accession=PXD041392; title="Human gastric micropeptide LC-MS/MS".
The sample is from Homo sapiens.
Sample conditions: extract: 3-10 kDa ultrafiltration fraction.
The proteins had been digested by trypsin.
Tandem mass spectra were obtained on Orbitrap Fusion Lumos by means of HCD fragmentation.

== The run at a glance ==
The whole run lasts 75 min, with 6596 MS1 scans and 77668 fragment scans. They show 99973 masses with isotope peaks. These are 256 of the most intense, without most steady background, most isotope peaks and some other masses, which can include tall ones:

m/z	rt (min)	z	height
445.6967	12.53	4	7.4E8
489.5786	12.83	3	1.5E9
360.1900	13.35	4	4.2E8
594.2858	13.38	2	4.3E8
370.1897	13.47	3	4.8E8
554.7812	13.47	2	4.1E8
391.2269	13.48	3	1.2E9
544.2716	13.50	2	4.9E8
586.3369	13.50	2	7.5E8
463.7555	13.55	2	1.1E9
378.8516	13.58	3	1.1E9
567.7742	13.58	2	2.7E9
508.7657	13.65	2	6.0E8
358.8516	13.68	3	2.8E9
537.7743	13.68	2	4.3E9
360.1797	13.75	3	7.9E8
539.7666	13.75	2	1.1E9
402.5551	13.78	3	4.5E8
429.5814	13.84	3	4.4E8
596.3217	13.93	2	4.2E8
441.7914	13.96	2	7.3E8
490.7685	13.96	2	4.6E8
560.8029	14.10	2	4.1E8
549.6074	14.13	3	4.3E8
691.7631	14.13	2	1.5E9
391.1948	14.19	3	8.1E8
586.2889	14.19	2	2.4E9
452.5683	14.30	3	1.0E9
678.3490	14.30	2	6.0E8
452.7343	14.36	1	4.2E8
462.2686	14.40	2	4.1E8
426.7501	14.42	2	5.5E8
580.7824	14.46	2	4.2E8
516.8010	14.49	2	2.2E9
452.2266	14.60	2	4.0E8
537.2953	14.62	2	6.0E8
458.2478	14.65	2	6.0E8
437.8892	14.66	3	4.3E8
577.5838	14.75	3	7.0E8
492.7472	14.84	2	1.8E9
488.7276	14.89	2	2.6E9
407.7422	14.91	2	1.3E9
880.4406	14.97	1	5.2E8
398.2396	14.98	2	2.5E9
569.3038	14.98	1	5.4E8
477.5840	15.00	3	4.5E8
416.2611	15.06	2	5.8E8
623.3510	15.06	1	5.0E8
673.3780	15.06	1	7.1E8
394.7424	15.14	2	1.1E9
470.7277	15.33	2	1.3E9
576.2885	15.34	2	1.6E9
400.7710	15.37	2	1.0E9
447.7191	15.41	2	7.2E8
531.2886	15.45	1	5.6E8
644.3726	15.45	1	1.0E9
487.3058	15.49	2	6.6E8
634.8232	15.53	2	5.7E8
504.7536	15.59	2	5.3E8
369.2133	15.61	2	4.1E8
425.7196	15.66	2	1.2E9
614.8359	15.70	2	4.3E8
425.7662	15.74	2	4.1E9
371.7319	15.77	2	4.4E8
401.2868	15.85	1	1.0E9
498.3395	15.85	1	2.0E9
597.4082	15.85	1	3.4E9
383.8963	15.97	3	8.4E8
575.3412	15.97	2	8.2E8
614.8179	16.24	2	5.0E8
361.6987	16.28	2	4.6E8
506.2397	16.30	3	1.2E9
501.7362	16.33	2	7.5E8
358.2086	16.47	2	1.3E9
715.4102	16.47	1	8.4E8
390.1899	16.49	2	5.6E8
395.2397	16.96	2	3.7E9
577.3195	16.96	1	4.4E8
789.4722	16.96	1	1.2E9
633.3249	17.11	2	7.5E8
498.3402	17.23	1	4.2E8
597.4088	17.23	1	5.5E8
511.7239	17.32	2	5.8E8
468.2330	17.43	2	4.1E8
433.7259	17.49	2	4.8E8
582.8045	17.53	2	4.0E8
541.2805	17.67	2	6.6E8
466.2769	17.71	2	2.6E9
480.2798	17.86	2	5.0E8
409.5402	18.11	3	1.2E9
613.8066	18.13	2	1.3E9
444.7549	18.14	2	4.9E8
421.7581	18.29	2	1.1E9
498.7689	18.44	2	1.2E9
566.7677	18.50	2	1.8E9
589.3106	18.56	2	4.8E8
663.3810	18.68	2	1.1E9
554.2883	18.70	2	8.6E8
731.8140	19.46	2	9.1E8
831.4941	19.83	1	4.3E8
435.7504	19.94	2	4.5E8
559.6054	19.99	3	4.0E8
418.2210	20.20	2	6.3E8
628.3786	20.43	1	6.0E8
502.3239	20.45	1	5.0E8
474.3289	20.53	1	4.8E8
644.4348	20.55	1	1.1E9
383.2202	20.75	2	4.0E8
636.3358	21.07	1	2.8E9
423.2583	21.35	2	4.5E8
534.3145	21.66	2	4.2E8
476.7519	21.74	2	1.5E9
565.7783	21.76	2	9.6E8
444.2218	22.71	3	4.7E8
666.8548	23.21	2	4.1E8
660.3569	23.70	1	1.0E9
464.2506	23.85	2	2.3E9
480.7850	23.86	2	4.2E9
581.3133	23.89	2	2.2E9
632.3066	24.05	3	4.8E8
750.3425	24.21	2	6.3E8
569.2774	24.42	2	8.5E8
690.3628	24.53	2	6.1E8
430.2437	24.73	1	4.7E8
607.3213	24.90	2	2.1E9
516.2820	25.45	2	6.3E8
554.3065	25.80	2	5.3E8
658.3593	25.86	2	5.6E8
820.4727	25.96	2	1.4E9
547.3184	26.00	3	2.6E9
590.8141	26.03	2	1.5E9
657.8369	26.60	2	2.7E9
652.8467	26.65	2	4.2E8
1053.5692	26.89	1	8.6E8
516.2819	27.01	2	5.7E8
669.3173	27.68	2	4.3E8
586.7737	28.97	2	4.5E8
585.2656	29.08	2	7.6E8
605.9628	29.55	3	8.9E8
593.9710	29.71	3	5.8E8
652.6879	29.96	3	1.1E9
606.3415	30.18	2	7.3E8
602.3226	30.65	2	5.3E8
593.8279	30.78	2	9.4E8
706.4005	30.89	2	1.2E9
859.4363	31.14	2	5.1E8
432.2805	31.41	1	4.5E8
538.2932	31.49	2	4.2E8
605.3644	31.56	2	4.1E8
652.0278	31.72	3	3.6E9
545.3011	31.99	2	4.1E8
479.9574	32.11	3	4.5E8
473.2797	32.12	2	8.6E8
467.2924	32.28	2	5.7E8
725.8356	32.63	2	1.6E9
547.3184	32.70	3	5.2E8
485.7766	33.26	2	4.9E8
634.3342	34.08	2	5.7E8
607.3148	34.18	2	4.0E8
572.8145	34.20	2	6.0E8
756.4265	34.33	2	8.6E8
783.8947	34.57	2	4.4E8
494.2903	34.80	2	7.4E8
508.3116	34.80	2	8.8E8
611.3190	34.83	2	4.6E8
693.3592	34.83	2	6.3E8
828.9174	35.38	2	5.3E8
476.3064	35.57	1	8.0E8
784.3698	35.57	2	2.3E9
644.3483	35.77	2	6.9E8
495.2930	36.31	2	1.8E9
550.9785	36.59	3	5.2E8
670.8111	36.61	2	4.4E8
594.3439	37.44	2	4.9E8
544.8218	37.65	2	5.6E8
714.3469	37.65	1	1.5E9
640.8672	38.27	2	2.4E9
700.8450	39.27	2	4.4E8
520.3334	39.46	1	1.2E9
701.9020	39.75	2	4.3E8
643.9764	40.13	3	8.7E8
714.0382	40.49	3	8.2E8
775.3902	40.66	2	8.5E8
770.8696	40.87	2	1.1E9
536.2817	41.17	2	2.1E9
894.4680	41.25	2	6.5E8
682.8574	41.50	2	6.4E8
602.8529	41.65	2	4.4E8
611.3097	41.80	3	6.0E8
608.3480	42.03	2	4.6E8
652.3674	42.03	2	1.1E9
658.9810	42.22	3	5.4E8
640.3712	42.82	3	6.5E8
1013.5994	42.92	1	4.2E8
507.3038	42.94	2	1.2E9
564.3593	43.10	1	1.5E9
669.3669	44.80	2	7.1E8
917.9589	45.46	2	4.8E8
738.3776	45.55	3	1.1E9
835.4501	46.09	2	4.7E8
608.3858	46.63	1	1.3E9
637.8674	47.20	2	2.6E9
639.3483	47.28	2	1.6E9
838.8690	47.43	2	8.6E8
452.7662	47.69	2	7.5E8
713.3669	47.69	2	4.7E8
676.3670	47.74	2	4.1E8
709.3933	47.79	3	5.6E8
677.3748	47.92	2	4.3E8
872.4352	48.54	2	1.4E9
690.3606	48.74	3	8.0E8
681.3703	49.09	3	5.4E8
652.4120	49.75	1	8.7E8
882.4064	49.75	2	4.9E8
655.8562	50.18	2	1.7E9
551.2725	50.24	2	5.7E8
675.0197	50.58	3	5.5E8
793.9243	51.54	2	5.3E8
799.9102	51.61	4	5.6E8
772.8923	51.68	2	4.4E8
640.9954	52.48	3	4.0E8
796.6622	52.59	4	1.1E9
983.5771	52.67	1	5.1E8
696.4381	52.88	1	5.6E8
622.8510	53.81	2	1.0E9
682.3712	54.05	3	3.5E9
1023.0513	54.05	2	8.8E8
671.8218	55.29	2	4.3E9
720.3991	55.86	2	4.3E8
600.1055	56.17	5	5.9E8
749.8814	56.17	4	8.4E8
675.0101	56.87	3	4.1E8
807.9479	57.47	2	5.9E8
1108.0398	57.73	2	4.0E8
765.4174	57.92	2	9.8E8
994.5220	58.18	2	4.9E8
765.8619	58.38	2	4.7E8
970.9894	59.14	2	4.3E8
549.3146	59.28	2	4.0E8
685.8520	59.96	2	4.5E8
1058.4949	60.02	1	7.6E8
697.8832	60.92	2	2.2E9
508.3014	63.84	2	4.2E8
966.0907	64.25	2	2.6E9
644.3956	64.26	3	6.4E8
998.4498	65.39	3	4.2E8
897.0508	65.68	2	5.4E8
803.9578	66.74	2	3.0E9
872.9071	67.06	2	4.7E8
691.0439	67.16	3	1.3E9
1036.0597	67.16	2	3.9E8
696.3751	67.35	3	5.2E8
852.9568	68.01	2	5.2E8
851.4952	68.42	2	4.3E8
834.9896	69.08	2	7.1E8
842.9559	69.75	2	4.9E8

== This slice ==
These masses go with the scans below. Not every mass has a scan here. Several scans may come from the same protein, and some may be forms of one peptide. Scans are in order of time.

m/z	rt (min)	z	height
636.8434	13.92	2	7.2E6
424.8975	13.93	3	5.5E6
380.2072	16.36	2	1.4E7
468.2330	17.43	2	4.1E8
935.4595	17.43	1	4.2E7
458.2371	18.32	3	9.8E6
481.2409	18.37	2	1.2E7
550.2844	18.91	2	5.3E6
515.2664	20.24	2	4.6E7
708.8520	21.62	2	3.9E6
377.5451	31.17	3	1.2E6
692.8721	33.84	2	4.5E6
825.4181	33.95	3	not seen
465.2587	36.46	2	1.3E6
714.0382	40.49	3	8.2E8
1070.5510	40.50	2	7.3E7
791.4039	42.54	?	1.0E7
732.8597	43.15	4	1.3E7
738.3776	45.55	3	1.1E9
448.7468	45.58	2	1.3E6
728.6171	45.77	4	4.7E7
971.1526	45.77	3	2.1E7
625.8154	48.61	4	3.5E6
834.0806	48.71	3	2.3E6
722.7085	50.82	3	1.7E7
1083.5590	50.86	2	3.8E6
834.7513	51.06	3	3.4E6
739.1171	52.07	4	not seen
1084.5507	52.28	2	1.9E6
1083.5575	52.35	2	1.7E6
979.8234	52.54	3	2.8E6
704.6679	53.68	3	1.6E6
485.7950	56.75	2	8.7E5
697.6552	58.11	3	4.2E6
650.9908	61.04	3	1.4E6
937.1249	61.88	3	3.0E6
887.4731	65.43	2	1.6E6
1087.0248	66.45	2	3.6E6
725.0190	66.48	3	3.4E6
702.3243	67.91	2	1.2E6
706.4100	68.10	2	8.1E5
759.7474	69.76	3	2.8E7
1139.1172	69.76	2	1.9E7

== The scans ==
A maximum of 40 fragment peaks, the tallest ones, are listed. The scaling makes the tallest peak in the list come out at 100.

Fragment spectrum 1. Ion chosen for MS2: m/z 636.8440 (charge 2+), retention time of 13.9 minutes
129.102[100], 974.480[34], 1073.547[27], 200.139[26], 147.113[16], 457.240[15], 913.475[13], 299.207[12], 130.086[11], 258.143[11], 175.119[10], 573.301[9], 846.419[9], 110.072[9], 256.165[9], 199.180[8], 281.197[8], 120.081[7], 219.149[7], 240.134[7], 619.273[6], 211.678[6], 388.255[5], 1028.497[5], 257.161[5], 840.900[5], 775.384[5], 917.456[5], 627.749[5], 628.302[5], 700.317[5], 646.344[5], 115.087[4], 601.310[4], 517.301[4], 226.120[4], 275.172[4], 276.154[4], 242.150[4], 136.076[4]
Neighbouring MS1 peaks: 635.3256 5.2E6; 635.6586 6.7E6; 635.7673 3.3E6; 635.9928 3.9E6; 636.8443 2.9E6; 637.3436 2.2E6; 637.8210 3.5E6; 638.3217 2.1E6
Annotated peaks:
147.113,y1 +K
275.172,y2 +Q
388.255,y3 +L
517.301,y4 +E
646.344,y5 +E
775.384,y6 +E
846.419,y7 +A
917.456,y8 +A
974.480,y9 +G
1073.547,y10 +V
200.139,b2 +AK
299.207,b3 +V
129.102,y1-H2O
130.086,y1-NH3
257.161,y2-H2O
258.143,y2-NH3
281.197,b3-H2O
242.150,int(LQ)
Ranked matches: {"AKVGAAEEELQK": "near certain"}

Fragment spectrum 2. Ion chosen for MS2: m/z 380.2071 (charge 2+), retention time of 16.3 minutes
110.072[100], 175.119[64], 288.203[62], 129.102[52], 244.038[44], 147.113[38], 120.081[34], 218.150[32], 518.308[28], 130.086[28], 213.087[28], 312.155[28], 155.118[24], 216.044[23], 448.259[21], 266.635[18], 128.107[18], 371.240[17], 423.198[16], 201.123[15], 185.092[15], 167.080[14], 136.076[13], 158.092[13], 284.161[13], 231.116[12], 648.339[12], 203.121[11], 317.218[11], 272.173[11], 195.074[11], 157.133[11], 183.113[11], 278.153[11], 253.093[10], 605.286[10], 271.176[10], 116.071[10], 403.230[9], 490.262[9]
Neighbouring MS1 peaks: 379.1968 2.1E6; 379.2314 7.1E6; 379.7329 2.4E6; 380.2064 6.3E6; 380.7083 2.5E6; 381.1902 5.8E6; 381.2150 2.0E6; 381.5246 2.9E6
Annotated peaks:
147.113,y1 +K
218.150,y2 +A
317.218,y3 +V
448.259,y4 +M
213.087,b2 +(+26.02)-EG
312.155,b3 +V
129.102,y1-H2O
130.086,y1-NH3
201.123,y2-NH3
195.074,b2-H2O
185.092,a2
284.161,a3
Ranked matches: {"(+26.02)-EGVMVAK": "very likely"}

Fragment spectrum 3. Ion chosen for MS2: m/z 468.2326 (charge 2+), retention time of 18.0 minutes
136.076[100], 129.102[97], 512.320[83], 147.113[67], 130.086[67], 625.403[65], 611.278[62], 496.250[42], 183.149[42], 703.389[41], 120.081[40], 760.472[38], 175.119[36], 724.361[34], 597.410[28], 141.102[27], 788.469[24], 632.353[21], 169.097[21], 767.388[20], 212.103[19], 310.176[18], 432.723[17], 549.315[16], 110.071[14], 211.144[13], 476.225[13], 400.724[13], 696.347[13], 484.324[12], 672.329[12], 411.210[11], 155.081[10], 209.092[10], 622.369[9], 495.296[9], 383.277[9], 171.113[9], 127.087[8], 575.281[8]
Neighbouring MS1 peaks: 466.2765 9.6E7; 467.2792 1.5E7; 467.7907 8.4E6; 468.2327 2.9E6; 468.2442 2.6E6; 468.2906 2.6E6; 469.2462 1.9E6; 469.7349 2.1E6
Annotated peaks:
175.119,y1 +R
496.250,y4 +GTY
611.278,y5 +D
724.361,y6 +L
411.210,y7(2+) +P
212.103,b3 +GGP
136.076,imm. Y
Ranked matches: {"GGPLDGTYR": "near certain"}
Likely interfering peptide: RLIELYK [z=2] - y1 147.113, y2 310.176, b3 383.277, b4 512.320, b5 625.403, b6 788.469

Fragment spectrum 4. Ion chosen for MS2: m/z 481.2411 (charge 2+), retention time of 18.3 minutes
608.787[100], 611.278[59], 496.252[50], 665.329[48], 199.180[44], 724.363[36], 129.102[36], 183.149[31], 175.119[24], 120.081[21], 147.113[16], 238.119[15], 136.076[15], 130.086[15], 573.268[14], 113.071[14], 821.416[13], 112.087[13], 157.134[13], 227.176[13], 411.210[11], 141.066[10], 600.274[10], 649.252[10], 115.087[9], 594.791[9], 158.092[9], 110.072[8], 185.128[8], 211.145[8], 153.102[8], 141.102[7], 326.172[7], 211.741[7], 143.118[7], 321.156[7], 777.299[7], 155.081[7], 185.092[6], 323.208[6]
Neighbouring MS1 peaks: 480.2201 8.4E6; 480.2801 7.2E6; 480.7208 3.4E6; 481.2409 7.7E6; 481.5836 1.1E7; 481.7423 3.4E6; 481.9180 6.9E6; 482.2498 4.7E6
Relative to scan 3, the neutral mass is about 26.02 Da heavier. Recurring here: that scan's y1, y4, y5, y6 and y7(2+). Moved by the same mass: that scan's b3 to 238.119.
Annotated peaks:
175.119,y1 +R
496.252,y4 +GTY
611.278,y5 +D
724.363,y6 +L
821.416,y7 +P
411.210,y7(2+)
141.066,b2 +(+26.02)-GG
238.119,b3 +P
158.092,y1-NH3
321.156,y2-NH3
113.071,a2
326.172,int(PLD)
112.087,imm. R-NH3
136.076,imm. Y
Ranked matches: {"(+26.02)-GGPLDGTYR": "very likely"}

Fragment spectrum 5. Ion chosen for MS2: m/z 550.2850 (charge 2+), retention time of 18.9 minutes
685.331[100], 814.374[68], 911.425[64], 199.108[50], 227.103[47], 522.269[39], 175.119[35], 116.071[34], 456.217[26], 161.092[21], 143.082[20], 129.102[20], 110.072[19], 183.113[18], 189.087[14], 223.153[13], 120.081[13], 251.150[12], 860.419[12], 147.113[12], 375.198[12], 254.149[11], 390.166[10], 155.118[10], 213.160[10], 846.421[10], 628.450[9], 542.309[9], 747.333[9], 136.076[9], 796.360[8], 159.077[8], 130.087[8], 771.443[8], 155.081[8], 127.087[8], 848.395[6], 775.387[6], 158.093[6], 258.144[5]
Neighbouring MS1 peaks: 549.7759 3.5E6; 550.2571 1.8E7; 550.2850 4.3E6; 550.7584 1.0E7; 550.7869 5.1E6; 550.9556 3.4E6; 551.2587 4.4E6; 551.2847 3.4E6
Annotated peaks:
147.113,y1 +K
775.387,y6
846.421,y7 +A
183.113,b2 +(+26.02)-VG
254.149,b3 +A
129.102,y1-H2O
130.087,y1-NH3
258.144,y2-NH3
155.118,a2
Ranked matches: {"(+26.02)-VGAAEEELQK": "long shot"}

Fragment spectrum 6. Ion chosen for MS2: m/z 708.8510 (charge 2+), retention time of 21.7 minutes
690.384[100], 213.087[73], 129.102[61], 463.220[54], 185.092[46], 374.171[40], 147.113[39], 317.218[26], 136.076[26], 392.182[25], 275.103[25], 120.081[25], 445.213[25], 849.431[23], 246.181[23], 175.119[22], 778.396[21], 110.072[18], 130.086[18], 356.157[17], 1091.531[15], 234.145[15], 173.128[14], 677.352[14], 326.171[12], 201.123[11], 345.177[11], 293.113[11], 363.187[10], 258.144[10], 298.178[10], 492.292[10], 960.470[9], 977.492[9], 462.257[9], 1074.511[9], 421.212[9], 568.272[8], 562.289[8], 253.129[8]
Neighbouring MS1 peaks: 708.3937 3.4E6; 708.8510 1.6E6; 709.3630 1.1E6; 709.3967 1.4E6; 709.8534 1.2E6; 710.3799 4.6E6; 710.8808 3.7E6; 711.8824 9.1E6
Annotated peaks:
147.113,y1 +K
234.145,y2 +S
363.187,y3 +E
462.257,y4 +V
677.352,y6 +SQ
778.396,y7 +T
849.431,y8 +A
977.492,y9 +Q
1091.531,y10 +N
213.087,b2 +(+26.02)-DA
326.171,b3 +L
568.272,b5 +NQ
129.102,y1-H2O
130.086,y1-NH3
345.177,y3-H2O
960.470,y9-NH3
1074.511,y10-NH3
185.092,a2
298.178,a3
Ranked matches: {"(+26.02)-DALNQATSQVESK": "very likely"}

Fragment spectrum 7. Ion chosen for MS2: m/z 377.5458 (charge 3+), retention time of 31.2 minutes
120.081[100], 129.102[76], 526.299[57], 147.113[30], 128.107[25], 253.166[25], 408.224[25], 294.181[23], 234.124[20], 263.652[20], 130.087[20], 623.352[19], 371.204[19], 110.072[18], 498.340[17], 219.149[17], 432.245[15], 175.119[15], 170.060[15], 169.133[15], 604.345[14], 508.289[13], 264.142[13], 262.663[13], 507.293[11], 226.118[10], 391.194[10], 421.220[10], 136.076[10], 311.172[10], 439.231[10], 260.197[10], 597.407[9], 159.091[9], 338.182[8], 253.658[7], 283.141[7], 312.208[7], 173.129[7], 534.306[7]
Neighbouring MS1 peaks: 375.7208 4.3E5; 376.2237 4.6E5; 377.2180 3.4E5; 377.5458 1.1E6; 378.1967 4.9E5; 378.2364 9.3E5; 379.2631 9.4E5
Annotated peaks:
147.113,y1 +K
294.181,y2 +F
408.224,y4 +GG
507.293,y5 +V
604.345,y6 +P
129.102,y1-H2O
130.087,y1-NH3
391.194,y4-NH3
311.172,int(PVGG)
120.081,imm. F
Ranked matches: {"TPVEVPVGGFK isolated at M+1": "near certain"}

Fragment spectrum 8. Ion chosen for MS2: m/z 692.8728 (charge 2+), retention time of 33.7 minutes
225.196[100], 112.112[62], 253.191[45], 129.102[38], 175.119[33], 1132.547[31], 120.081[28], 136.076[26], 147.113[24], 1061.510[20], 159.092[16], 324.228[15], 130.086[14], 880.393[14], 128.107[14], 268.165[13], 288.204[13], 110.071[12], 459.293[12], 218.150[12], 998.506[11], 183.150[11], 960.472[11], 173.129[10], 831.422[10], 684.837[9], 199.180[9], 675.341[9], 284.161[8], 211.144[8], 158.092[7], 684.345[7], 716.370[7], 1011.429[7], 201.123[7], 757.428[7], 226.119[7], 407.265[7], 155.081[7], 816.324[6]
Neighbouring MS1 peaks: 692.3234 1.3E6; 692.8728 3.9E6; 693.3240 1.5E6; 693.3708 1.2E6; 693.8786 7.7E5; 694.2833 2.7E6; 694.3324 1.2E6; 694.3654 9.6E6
Annotated peaks:
147.113,y1 +K
218.150,y2 +A
459.293,y5 +AAV
831.422,y8 +QED
1061.510,y10 +TE
1132.547,y11 +A
253.191,b2 +(+26.02)-LL
324.228,b3 +A
129.102,y1-H2O
130.086,y1-NH3
201.123,y2-NH3
407.265,b4-H2O
112.112,a1
225.196,a2
Ranked matches: {"(+26.02)-LLATEQEDAAVAK": "likely"}

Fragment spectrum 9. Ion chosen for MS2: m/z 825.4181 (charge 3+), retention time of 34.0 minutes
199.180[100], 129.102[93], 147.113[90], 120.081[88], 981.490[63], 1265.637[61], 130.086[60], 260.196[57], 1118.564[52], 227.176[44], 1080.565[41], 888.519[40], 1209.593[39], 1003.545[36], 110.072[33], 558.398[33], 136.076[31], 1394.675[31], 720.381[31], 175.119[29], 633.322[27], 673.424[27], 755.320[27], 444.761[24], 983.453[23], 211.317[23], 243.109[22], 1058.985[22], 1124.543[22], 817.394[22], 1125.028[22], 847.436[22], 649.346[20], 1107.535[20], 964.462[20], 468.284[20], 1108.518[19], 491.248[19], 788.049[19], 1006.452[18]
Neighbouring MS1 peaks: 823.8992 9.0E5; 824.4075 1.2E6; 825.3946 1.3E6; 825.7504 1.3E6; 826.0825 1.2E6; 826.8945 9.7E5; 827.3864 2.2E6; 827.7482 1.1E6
Annotated peaks:
147.113,y1 +K
260.196,y2 +L
558.398,y5 +KAV
673.424,y6 +D
888.519,y8 +SQ
444.761,y8(2+)
1003.545,y9 +D
1118.564,y10 +D
1265.637,y11 +F
633.322,y11(2+)
1394.675,y12 +E
1124.543,y20(2+)
227.176,b2 +IL
649.346,b6
720.381,b7 +A
981.490,b9 +FN
491.248,b9(2+)
1080.565,b10 +V
1209.593,b11 +E
129.102,y1-H2O
130.086,y1-NH3
964.462,b9-NH3
199.180,a2
110.072,imm. H
120.081,imm. F
Ranked matches: {"ILNNGHAFNVEFDDSQDKAVLK": "near certain"}

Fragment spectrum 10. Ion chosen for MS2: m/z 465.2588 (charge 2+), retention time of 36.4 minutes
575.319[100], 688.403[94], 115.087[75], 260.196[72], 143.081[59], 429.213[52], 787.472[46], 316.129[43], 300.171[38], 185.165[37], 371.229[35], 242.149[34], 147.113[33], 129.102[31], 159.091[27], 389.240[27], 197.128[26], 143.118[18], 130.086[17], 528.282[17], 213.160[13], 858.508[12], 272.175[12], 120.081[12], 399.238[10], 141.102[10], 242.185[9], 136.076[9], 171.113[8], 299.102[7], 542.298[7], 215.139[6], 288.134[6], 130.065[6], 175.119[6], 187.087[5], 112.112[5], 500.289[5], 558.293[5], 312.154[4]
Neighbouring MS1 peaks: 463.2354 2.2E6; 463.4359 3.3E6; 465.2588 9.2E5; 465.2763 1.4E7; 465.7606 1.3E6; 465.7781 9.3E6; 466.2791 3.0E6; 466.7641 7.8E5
Annotated peaks: no ion series assigned
Ranked matches: unassigned

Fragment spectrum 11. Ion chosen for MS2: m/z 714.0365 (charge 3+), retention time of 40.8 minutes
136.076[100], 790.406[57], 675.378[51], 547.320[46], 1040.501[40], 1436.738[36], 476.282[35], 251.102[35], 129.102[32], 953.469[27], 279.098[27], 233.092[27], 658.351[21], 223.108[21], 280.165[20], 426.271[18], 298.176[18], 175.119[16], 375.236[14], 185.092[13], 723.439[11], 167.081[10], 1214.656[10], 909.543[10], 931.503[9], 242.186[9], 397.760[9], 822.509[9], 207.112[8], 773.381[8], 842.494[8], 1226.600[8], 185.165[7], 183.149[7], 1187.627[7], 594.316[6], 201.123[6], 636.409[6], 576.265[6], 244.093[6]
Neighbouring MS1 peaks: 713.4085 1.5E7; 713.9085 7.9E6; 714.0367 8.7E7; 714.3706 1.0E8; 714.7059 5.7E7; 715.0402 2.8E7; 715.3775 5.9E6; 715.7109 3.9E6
Annotated peaks:
175.119,y1 +R
375.236,y3 +SL
476.282,y4 +T
547.320,y5 +A
675.378,y6 +Q
790.406,y7 +D
953.469,y8 +Y
1040.501,y9 +S
1226.600,y11 +SV
1436.738,y13 +PL
931.503,y17(2+)
279.098,b2 +YD
576.265,b5 +PSL
1187.627,b11
594.316,b11(2+)
658.351,y6-NH3
773.381,y7-NH3
251.102,a2
167.081,int(PS-H2O)
185.092,int(PS)
201.123,int(SL)
242.186,int(LK)
244.093,int(DQ)
280.165,int(PSL-H2O)
298.176,int(PSL)
426.271,int(PSLK)
636.409,int(PSLKPL)
136.076,imm. Y
Ranked matches: {"YDPSLKPLSVSYDQATSLR": "near certain"}

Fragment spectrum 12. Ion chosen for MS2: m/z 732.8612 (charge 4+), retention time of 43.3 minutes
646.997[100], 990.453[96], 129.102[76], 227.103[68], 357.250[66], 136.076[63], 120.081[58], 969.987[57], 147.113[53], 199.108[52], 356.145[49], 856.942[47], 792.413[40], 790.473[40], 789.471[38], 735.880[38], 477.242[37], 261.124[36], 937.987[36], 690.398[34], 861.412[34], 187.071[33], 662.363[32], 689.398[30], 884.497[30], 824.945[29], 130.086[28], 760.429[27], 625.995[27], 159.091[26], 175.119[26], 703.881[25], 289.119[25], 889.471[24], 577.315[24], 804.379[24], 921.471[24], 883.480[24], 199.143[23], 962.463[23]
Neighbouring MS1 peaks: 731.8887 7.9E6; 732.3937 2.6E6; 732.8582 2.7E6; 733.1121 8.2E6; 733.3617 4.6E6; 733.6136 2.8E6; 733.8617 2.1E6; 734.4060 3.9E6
Annotated peaks:
147.113,y1 +K
357.250,y3 +PL
662.363,y11(2+)
735.880,y12(2+) +M(+15.99)
856.942,y14(2+) +EL
921.471,y15(2+) +E
969.987,y16(2+) +P
646.997,y16(3+)
861.412,b8
990.453,b9 +E
129.102,y1-H2O
130.086,y1-NH3
703.881,y12-CH4SO(2+)
824.945,y14-CH4SO(2+)
889.471,y15-CH4SO(2+)
937.987,y16-CH4SO(2+)
962.463,a9
187.071,int(GE)
199.108,int(EP-CO)
227.103,int(EP)
356.145,int(EPE)
120.081,imm. F
159.091,imm. W
Ranked matches: {"KLNFN(+0.98)GEGEPEELM(+15.99)VDNWRPAQPLK": "likely", "KLN(+0.98)FNGEGEPEELM(+15.99)VDNWRPAQPLK": "long shot"}

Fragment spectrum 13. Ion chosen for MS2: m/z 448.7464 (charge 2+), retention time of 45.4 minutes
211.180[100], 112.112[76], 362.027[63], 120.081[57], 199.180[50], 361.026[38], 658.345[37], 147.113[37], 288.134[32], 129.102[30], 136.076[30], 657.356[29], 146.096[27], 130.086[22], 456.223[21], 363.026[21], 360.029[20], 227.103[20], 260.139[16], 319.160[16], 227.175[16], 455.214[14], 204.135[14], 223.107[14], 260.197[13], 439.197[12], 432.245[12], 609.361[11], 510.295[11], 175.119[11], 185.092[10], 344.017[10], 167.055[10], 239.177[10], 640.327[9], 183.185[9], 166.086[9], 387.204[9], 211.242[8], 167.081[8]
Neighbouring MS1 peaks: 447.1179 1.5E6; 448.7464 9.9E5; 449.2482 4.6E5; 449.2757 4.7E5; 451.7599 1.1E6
Annotated peaks:
147.113,y1 +K
260.197,y2 +L
510.295,y4 +SY
609.361,y5 +V
288.134,b2 +(+26.02)-FN
387.204,b3 +V
129.102,y1-H2O
130.086,y1-NH3
456.223,b4-H2O
146.096,a1
260.139,a2
120.081,imm. F
136.076,imm. Y
Ranked matches: {"(+26.02)-FNVSYLK": "very likely"}

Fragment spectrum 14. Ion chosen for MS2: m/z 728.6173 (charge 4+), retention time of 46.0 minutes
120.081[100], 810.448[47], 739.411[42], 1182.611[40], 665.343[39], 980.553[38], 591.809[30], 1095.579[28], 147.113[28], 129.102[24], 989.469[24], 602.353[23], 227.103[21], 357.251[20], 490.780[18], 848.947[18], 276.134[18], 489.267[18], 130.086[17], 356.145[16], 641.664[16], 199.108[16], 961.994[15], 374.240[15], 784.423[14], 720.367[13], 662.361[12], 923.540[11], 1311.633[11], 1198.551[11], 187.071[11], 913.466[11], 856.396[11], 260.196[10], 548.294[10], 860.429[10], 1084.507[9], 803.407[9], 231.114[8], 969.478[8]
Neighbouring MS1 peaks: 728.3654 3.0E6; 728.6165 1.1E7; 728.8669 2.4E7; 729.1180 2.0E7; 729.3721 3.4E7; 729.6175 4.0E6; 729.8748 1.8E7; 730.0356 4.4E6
Annotated peaks:
147.113,y1 +K
260.196,y2 +L
357.251,y3 +P
662.361,y11(2+)
784.423,y13(2+) +LM
848.947,y14(2+) +E
913.466,y15(2+) +E
961.994,y16(2+) +P
641.664,y16(3+)
803.407,b7
860.429,b8 +G
989.469,b9 +E
129.102,y1-H2O
130.086,y1-NH3
356.145,int(EPE)
120.081,imm. F
Ranked matches: {"KLNFNGEGEPEELMVDNWRPAQPLK": "very likely"}

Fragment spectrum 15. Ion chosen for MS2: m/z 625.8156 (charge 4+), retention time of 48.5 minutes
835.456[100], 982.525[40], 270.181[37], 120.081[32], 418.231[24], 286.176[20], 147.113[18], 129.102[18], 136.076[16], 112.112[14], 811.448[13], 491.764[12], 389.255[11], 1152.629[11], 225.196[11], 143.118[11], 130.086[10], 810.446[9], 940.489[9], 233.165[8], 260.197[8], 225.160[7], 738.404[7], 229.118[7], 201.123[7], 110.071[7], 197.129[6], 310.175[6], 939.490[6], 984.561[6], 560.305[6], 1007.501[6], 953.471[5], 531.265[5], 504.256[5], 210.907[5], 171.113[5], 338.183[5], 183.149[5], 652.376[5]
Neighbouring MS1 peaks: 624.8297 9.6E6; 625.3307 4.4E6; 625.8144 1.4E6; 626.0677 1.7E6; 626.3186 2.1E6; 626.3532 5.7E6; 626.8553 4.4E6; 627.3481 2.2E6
Annotated peaks:
147.113,y1 +K
260.197,y2 +L
338.183,b6(2+)
1007.501,b9 +AFN
504.256,b9(2+)
129.102,y1-H2O
130.086,y1-NH3
112.112,a1
225.196,a2
110.071,imm. H
120.081,imm. F
Ranked matches: {"(+26.02)-ILNNGHAFNVEFDDSQDKAVLK": "long shot"}

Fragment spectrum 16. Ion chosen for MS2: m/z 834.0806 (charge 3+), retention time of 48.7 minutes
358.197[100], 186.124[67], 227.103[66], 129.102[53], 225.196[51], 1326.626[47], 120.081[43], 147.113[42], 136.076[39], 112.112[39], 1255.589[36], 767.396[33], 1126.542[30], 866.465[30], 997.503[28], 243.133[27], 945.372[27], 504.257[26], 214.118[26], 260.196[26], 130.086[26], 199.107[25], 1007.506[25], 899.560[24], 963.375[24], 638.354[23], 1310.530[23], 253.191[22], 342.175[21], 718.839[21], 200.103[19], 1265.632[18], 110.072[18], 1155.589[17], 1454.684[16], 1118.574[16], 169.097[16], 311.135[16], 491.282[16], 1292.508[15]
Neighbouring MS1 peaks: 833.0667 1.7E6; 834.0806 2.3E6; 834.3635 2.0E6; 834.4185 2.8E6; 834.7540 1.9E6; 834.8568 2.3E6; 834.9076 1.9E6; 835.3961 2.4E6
Annotated peaks:
147.113,y1 +K
260.196,y2 +L
1118.574,y10
1265.632,y11 +F
253.191,b2 +(+26.02)-IL
1007.506,b9
504.257,b9(2+)
129.102,y1-H2O
130.086,y1-NH3
112.112,a1
225.196,a2
342.175,int(LNN)
110.072,imm. H
120.081,imm. F
Ranked matches: {"(+26.02)-ILNNGHAFNVEFDDSQDKAVLK": "long shot"}

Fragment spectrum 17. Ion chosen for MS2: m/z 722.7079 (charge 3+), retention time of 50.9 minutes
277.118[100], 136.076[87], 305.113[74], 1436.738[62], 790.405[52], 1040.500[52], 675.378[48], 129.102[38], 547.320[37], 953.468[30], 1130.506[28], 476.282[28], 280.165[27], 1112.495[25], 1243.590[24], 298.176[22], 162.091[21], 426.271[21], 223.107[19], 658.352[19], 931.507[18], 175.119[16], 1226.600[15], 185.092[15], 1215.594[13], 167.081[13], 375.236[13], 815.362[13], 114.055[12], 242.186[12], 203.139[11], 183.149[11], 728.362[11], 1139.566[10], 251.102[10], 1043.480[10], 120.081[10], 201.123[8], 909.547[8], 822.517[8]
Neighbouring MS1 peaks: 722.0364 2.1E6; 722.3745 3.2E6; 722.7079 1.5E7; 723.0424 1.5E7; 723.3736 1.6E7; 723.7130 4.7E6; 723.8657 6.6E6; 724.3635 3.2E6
Against scan 11, this peptide measures about 26.01 Da heavier. Shared peaks include scan 11's y5, y6, y7, y8, y9, y11, y13 and y17(2+). Shifted by that mass: scan 11's b2 to 305.113.
Annotated peaks:
175.119,y1 +R
375.236,y3 +SL
476.282,y4 +T
547.320,y5 +A
675.378,y6 +Q
790.405,y7 +D
953.468,y8 +Y
1040.500,y9 +S
1139.566,y10 +V
1226.600,y11 +S
1436.738,y13 +PL
931.507,y17(2+)
305.113,b2 +(+26.02)-YD
658.352,y6-NH3
162.091,a1
277.118,a2
167.081,int(PS-H2O)
185.092,int(PS)
201.123,int(SL)
223.107,int(SY-CO)
242.186,int(LK)
251.102,int(SY)
280.165,int(PSL-H2O)
298.176,int(PSL)
426.271,int(PSLK)
136.076,imm. Y
Ranked matches: {"(+26.02)-YDPSLKPLSVSYDQATSLR": "very likely"}

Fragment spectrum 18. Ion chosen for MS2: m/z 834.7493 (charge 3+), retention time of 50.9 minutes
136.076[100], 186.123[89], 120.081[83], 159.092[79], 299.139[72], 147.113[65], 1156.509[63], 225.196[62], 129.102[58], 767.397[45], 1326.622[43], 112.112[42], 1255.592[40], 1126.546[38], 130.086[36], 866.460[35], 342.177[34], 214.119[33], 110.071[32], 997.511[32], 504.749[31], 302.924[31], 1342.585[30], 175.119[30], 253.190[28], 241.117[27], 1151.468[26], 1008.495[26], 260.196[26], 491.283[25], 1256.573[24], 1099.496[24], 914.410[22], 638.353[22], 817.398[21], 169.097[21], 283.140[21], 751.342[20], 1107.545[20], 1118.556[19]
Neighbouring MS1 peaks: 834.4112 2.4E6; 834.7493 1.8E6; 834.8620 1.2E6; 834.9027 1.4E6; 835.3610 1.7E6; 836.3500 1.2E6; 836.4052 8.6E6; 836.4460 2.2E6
Annotated peaks:
147.113,y1 +K
260.196,y2 +L
1118.556,y10
129.102,y1-H2O
130.086,y1-NH3
110.071,imm. H
120.081,imm. F
Ranked matches: {"(+27.99)-ILNNGHAFNVEFDDSQDKAVLK": "long shot"}

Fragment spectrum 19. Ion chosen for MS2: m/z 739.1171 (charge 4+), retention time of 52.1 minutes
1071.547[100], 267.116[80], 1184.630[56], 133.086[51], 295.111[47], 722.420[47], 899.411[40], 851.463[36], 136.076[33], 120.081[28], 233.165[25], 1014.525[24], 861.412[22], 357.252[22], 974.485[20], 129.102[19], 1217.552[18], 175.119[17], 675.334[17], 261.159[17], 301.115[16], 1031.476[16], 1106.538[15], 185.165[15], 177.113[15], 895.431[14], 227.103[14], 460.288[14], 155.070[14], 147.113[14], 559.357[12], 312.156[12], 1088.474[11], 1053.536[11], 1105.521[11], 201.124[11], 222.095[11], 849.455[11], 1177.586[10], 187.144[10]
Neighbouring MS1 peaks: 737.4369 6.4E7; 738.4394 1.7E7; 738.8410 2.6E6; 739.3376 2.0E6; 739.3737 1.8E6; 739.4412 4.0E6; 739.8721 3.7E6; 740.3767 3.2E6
Annotated peaks: no ion series assigned
Ranked matches: none found

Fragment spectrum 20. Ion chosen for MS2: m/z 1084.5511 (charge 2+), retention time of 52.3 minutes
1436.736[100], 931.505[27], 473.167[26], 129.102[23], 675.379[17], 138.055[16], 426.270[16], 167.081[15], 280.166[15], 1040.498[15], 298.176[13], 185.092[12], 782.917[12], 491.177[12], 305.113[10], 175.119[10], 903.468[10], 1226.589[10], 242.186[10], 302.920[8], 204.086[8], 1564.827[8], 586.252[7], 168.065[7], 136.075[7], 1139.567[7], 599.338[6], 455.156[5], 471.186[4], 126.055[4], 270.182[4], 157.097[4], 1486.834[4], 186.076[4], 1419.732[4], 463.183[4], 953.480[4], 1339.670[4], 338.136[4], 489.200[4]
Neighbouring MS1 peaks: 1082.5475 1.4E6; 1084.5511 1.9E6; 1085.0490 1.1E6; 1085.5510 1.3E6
Relative to scan 11, the neutral mass is about 28.00 Da heavier. The peaks in common include scan 11's y1, y6, y9, y11, y13 and y17(2+).
Annotated peaks:
175.119,y1 +R
675.379,y6
1040.498,y9 +SYD
1139.567,y10 +V
1226.589,y11 +S
1339.670,y12 +L
1436.736,y13 +P
1564.827,y14 +K
782.917,y14(2+)
931.505,y17(2+) +PSL
491.177,b4
473.167,b4-H2O
586.252,b5-H2O
463.183,a4
157.097,int(PS-CO)
167.081,int(PS-H2O)
185.092,int(PS)
242.186,int(LK)
280.166,int(PSL-H2O)
298.176,int(PSL)
426.270,int(PSLK)
136.075,imm. Y
Ranked matches: {"(+27.99)-YDPSLKPLSVSYDQATSLR": "very likely"}

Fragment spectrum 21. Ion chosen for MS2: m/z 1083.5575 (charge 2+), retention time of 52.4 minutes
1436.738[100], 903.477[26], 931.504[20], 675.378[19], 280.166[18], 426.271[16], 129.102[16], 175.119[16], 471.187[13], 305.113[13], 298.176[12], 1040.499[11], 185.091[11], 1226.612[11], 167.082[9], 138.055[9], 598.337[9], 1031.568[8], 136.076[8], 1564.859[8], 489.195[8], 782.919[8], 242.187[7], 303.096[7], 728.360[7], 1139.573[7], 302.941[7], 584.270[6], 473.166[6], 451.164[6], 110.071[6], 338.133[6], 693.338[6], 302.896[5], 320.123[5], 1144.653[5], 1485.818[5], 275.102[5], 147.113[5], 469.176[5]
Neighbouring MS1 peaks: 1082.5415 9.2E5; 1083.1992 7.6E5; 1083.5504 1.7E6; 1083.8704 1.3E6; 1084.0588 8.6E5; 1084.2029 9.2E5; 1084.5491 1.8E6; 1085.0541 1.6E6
The same neutral mass as scan 17, at another charge. Recurring here: that scan's b2, y1, y6, y9, y10, y13 and y17(2+).
Annotated peaks:
175.119,y1 +R
675.378,y6
1040.499,y9 +SYD
1139.573,y10 +V
1436.738,y13 +PLS
782.919,y14(2+) +K
931.504,y17(2+) +PSL
305.113,b2 +(+26.02)-YD
489.195,b4 +PS
471.187,b4-H2O
584.270,b5-H2O
167.082,int(PS-H2O)
185.091,int(PS)
242.187,int(LK)
280.166,int(PSL-H2O)
298.176,int(PSL)
426.271,int(PSLK)
136.076,imm. Y
Ranked matches: {"(+26.02)-YDPSLKPLSVSYDQATSLR": "very likely"}

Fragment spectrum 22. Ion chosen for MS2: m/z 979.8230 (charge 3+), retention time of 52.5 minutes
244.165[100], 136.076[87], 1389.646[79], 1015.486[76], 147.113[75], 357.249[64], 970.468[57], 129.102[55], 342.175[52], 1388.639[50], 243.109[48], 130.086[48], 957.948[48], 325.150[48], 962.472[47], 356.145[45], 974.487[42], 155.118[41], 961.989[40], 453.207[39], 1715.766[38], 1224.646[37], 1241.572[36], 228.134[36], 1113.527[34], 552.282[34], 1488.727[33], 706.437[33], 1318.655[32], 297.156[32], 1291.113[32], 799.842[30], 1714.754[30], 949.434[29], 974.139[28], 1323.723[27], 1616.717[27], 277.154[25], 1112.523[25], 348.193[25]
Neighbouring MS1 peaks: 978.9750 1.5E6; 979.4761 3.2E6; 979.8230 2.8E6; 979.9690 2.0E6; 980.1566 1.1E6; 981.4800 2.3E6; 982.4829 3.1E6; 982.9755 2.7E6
Annotated peaks:
147.113,y1 +K
357.249,y3 +PL
1224.646,y10
1323.723,y11 +V
961.989,y16(2+)
155.118,b1 +(+26.02)-K
1015.486,b9
1112.523,b10 +P
1241.572,b11 +E
1291.113,b22(2+)
129.102,y1-H2O
130.086,y1-NH3
342.175,b6-NH3(2+)
974.139,precursor-NH3(3+)
297.156,int(PAQ)
356.145,int(EPE)
1113.527,b10+i
Ranked matches: {"(+26.02)-KLNFNGEGEPEELMVDNWRPAQPLK": "long shot"}

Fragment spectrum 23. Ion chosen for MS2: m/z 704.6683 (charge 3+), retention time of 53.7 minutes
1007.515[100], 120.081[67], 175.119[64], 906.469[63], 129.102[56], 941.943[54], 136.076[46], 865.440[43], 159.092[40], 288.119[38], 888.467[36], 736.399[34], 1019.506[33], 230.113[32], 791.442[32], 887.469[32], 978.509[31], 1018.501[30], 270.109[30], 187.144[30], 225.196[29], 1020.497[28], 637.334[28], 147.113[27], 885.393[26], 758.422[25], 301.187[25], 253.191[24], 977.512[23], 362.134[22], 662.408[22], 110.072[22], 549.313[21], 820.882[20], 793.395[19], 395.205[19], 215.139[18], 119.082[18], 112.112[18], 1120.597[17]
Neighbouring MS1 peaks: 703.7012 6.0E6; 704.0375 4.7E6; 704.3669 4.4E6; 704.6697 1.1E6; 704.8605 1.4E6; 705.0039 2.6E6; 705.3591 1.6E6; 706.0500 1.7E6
Annotated peaks: no ion series assigned
Ranked matches: unassigned

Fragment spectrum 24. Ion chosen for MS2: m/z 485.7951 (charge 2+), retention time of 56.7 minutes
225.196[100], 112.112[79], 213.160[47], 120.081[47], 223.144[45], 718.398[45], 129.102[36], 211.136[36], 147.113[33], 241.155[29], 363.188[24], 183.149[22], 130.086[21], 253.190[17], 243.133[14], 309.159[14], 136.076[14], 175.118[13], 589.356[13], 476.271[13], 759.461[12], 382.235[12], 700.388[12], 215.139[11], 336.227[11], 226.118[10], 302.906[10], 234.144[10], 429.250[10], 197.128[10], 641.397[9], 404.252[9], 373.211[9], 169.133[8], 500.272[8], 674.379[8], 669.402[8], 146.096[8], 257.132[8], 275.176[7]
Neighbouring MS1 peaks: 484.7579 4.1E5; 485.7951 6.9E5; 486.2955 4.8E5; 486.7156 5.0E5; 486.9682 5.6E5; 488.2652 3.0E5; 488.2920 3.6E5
Annotated peaks:
147.113,y1 +K
363.188,y3 +SE
476.271,y4 +L
589.356,y5 +I
718.398,y6 +E
253.190,b2 +(+26.02)-LI
382.235,b3 +E
129.102,y1-H2O
130.086,y1-NH3
700.388,y6-H2O
112.112,a1
225.196,a2
215.139,int(IE-CO)
243.133,int(IE)
Ranked matches: {"(+26.02)-LIEILSEK": "likely"}

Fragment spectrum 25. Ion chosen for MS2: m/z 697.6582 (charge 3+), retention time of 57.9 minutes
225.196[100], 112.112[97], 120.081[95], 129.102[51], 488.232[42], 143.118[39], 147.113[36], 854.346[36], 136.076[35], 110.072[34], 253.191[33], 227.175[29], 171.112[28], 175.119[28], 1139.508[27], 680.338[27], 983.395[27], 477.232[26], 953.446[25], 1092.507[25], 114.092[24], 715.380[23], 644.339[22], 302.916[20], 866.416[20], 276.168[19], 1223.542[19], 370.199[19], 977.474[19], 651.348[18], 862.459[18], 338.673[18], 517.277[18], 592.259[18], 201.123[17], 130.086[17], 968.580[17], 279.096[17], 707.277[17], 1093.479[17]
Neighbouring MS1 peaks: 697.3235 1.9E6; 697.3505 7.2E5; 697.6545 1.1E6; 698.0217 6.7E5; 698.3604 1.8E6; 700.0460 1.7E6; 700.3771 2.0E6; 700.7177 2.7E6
Annotated peaks: no ion series assigned
Ranked matches: unidentified

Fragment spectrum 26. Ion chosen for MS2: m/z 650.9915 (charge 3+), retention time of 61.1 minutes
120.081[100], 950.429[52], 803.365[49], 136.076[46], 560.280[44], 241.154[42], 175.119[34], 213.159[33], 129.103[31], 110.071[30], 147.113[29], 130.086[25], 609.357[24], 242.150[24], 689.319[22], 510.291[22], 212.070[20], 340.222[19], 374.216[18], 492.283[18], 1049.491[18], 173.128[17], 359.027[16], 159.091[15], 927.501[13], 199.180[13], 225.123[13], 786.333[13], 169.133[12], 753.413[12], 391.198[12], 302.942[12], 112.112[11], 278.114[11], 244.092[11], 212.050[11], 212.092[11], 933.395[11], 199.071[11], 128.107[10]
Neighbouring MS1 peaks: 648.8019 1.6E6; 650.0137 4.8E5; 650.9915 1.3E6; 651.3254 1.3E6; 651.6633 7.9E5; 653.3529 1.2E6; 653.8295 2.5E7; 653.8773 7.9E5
Annotated peaks:
175.119,y1 +R
374.216,y3 +AQ
560.280,y5 +GE
689.319,y6 +E
803.365,y7 +N
950.429,y8 +F
1049.491,y9 +V
241.154,b2 +(+26.02)-TL
340.222,b3 +V
786.333,y7-NH3
933.395,y8-NH3
510.291,b5-H2O
609.357,b6-H2O
753.413,b8-H2O
213.159,a2
244.092,int(NE)
120.081,imm. F
Ranked matches: {"(+26.02)-TLVSTVGSMVFNEGEAQR": "likely"}

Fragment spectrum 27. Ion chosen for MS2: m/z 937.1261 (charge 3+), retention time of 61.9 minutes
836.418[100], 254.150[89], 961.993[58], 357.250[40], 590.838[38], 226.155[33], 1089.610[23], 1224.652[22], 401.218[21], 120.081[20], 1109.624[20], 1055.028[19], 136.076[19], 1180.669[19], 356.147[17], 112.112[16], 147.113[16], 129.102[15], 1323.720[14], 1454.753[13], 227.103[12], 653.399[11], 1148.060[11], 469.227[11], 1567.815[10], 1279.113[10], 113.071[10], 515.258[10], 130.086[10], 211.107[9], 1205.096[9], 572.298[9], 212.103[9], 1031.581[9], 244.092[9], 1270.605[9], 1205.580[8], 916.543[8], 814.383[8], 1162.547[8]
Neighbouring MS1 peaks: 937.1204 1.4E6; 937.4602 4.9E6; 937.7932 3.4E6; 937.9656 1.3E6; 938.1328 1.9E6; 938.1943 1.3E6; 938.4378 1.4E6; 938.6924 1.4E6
Relative to scan 14, this peptide measures about 102.08 Da lighter. Recurring here: scan 14's y1, y3 and y16(2+).
Annotated peaks:
147.113,y1 +K
357.250,y3 +PL
653.399,y6 +PAQ
1109.624,y9 +NWR
1224.652,y10 +D
1323.720,y11 +V
1454.753,y12 +M
961.993,y16(2+)
1055.028,y18(2+) +GE
1148.060,y20(2+) +GE
254.150,b2 +(+26.02)-LN
401.218,b3 +F
515.258,b4 +N
129.102,y1-H2O
130.086,y1-NH3
112.112,a1
226.155,a2
227.103,int(EP)
244.092,int(GEG)
356.147,int(EPE)
469.227,int(PEEL)
120.081,imm. F
Ranked matches: {"(+26.02)-LNFNGEGEPEELMVDNWRPAQPLK": "very likely"}

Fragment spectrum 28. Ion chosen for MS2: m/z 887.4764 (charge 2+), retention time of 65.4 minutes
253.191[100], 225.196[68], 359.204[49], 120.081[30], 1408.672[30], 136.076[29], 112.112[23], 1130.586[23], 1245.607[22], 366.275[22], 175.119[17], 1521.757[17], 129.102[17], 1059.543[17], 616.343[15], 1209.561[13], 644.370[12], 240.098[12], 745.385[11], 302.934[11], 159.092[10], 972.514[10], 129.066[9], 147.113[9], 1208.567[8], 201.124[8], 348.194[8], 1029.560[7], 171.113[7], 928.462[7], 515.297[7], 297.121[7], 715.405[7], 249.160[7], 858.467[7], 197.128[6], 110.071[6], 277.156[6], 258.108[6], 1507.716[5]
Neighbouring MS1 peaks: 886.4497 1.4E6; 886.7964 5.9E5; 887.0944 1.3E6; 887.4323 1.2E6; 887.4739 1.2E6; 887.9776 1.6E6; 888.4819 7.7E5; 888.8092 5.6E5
Annotated peaks:
175.119,y1 +R
972.514,y9
1059.543,y10 +S
1130.586,y11 +A
1245.607,y12 +D
1408.672,y13 +Y
1521.757,y14 +I
253.191,b2 +(+26.02)-LL
366.275,b3 +I
644.370,b5 +YD
715.405,b6 +A
112.112,a1
225.196,a2
171.113,int(GI)
249.160,int(IY-CO)
277.156,int(IY)
136.076,imm. Y
Ranked matches: {"(+26.02)-LLIYDASSRATGIPDR": "toss-up"}

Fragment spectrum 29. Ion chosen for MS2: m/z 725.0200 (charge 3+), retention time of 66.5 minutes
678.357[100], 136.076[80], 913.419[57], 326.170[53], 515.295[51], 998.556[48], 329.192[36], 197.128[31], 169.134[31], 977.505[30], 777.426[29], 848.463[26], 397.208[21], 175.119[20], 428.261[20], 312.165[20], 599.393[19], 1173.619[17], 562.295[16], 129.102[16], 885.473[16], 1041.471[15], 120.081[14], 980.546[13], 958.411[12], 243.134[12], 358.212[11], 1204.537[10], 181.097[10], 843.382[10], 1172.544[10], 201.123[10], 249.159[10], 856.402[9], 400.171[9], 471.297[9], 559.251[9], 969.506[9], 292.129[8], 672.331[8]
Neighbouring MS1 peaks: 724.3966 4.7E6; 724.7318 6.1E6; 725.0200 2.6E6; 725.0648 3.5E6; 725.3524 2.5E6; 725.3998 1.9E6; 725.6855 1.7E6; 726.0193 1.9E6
Annotated peaks:
175.119,y1 +R
562.295,y5
856.402,y7 +MY
913.419,y8 +G
1041.471,y9 +Q
1204.537,y10 +Y
559.251,b5
672.331,b6 +L
969.506,b9 +PTV
136.076,imm. Y
Ranked matches: {"SN(+0.98)GWILPTVYQGMYNATTR": "very likely"}

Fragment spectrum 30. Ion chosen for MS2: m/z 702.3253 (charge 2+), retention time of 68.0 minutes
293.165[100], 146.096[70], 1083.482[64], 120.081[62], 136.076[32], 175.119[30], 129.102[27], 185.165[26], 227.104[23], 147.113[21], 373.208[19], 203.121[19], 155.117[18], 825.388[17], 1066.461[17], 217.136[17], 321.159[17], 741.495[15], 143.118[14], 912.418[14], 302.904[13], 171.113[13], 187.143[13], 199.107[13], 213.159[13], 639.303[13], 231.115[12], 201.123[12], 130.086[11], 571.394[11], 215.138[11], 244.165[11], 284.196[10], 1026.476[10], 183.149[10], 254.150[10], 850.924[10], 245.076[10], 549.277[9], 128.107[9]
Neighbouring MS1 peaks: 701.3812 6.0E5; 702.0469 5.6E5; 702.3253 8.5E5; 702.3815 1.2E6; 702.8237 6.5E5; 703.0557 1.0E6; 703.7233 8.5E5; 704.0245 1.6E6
Annotated peaks:
175.119,y1 +R
639.303,y5
825.388,y6 +W
912.418,y7 +S
1083.482,y9 +GN
321.159,b2 +(+26.02)-FF
1066.461,b9
146.096,a1
293.165,a2
120.081,imm. F
136.076,imm. Y
Ranked matches: {"(+26.02)-FFGNSWAETYR": "likely"}

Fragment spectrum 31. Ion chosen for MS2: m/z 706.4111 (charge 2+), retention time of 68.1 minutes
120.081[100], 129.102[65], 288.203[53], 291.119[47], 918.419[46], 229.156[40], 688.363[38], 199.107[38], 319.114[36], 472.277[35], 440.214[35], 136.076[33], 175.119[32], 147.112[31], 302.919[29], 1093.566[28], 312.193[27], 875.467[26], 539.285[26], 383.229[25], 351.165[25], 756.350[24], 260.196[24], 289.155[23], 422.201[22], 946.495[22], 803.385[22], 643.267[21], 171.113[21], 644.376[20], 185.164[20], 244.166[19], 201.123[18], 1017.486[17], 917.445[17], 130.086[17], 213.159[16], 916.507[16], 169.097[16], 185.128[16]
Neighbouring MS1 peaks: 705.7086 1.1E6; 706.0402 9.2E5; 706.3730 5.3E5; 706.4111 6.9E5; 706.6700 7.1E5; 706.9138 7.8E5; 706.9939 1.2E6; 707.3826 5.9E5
Annotated peaks:
147.112,y1 +K
916.507,y9
199.107,b2 +(+26.02)-TA
312.193,b3 +L
383.229,b4 +A
129.102,y1-H2O
130.086,y1-NH3
171.113,a2
Ranked matches: {"(+26.02)-TALALAIAQELGSK": "long shot"}

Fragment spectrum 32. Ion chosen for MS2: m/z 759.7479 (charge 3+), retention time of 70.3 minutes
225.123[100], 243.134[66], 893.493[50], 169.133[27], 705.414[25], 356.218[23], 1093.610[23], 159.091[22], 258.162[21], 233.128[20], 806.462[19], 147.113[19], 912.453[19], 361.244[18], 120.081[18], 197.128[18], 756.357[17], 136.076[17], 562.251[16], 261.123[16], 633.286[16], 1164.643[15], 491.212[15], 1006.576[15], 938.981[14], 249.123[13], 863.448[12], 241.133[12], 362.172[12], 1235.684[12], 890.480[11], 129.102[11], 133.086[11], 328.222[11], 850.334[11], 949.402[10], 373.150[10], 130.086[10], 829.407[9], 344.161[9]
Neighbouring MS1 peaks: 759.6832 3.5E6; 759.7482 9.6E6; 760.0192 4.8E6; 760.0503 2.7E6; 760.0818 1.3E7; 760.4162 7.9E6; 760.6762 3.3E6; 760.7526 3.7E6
Annotated peaks:
147.113,y1 +K
361.244,y3 +TI
705.414,y7
806.462,y8 +T
893.493,y9 +S
1006.576,y10 +L
1093.610,y11 +S
1164.643,y12 +A
1235.684,y13 +A
863.448,y17(2+)
243.134,b2 +(+42.01)-SL
356.218,b3 +L
129.102,y1-H2O
130.086,y1-NH3
225.123,b2-H2O
328.222,a3
169.133,int(PV-CO)
197.128,int(PV)
233.128,int(PY-CO)
261.123,int(PY)
344.161,int(PYT-H2O)
362.172,int(PYT)
491.212,int(PYTE)
562.251,int(PYTEA)
633.286,int(PYTEAA)
136.076,imm. Y
Ranked matches: {"(+42.01)-SLLPVPYTEAASLSTGSTVTIK": "near certain"}

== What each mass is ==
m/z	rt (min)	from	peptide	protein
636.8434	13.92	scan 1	AKVGAAEEELQK	RRBP1
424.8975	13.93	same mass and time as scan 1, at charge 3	AKVGAAEEELQK	RRBP1
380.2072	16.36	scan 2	(+26.02)-EGVMVAK	PLEC (or a close relative)
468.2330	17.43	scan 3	GGPLDGTYR	CA2
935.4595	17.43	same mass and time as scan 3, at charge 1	GGPLDGTYR	CA2
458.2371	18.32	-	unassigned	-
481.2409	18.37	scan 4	(+26.02)-GGPLDGTYR	CA2
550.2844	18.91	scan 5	(+26.02)-VGAAEEELQK (only a guess)	RRBP1, if the peptide is right
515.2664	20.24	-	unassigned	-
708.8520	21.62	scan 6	(+26.02)-DALNQATSQVESK	RRBP1
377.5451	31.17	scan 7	TPVEVPVGGFK isolated at M+1	PLEC
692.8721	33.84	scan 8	(+26.02)-LLATEQEDAAVAK (uncertain)	RRBP1, if the peptide is right
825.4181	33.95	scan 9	ILNNGHAFNVEFDDSQDKAVLK	CA2
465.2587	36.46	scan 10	unassigned	-
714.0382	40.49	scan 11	YDPSLKPLSVSYDQATSLR	CA2
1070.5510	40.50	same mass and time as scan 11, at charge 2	YDPSLKPLSVSYDQATSLR	CA2
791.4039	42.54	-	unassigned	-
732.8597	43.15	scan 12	KLNFN(+0.98)GEGEPEELM(+15.99)VDNWRPAQPLK (site uncertain)	CA2
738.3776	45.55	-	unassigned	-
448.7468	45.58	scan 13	(+26.02)-FNVSYLK	CLC
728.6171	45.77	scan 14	KLNFNGEGEPEELMVDNWRPAQPLK	CA2
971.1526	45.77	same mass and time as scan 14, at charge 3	KLNFNGEGEPEELMVDNWRPAQPLK	CA2
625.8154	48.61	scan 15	(+26.02)-ILNNGHAFNVEFDDSQDKAVLK (only a guess)	CA2, if the peptide is right
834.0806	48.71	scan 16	(+26.02)-ILNNGHAFNVEFDDSQDKAVLK (only a guess)	CA2, if the peptide is right
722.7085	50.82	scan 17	(+26.02)-YDPSLKPLSVSYDQATSLR	CA2
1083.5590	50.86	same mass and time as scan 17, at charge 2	(+26.02)-YDPSLKPLSVSYDQATSLR	CA2
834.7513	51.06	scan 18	(+27.99)-ILNNGHAFNVEFDDSQDKAVLK (only a guess)	CA2, if the peptide is right
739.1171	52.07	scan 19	unassigned	-
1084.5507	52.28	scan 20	(+27.99)-YDPSLKPLSVSYDQATSLR	CA2
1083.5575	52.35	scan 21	(+26.02)-YDPSLKPLSVSYDQATSLR	CA2
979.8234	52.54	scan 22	(+26.02)-KLNFNGEGEPEELMVDNWRPAQPLK (only a guess)	CA2, if the peptide is right
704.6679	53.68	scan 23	unassigned	-
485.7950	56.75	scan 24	(+26.02)-LIEILSEK (uncertain)	RRBP1, if the peptide is right
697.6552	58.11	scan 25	unassigned	-
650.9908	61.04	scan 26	(+26.02)-TLVSTVGSMVFNEGEAQR (uncertain)	RRBP1, if the peptide is right
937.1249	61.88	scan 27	(+26.02)-LNFNGEGEPEELMVDNWRPAQPLK	CA2
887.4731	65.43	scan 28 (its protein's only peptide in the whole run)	(+26.02)-LLIYDASSRATGIPDR (only a guess)	IGKV3D-20, if the peptide is right (rests on one peptide)
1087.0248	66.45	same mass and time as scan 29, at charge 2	SN(+0.98)GWILPTVYQGMYNATTR	AKR7A2
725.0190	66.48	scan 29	SN(+0.98)GWILPTVYQGMYNATTR	AKR7A2
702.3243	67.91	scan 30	(+26.02)-FFGNSWAETYR (uncertain)	AKR7A2, if the peptide is right
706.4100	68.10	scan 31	(+26.02)-TALALAIAQELGSK (only a guess)	RUVBL1, if the peptide is right
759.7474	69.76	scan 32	(+42.01)-SLLPVPYTEAASLSTGSTVTIK	CLC
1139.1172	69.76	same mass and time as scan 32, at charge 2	(+42.01)-SLLPVPYTEAASLSTGSTVTIK	CLC

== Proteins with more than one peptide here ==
- Scans 1 and 6: 2 peptides of Ribosome-binding protein 1 (RRBP1, Q9P2E9). These scans cover residues 807-819 and 1158-1169 of its 1410 residues. Scans 5, 8, 24 and 26 may belong here too.
- Scans 2 and 7: 2 peptides of Plectin (PLEC, Q15149). These scans cover residues 22-28 and 3374-3384 of its 4684 residues. 1 of the peptides could also come from a close relative.
- Scans 3, 4, 9, 11, 12, 14, 17, 20, 21 and 27: 5 peptides of Carbonic anhydrase 2 (CA2, P00918). These scans cover residues 40-89 and 227-251 of its 260 residues. Scans 15, 16, 18 and 22 may belong here too.
- Scans 13 and 32: 2 peptides of Galectin-10 (CLC, Q05315). These scans cover residues 2-23 and 135-141 of its 142 residues.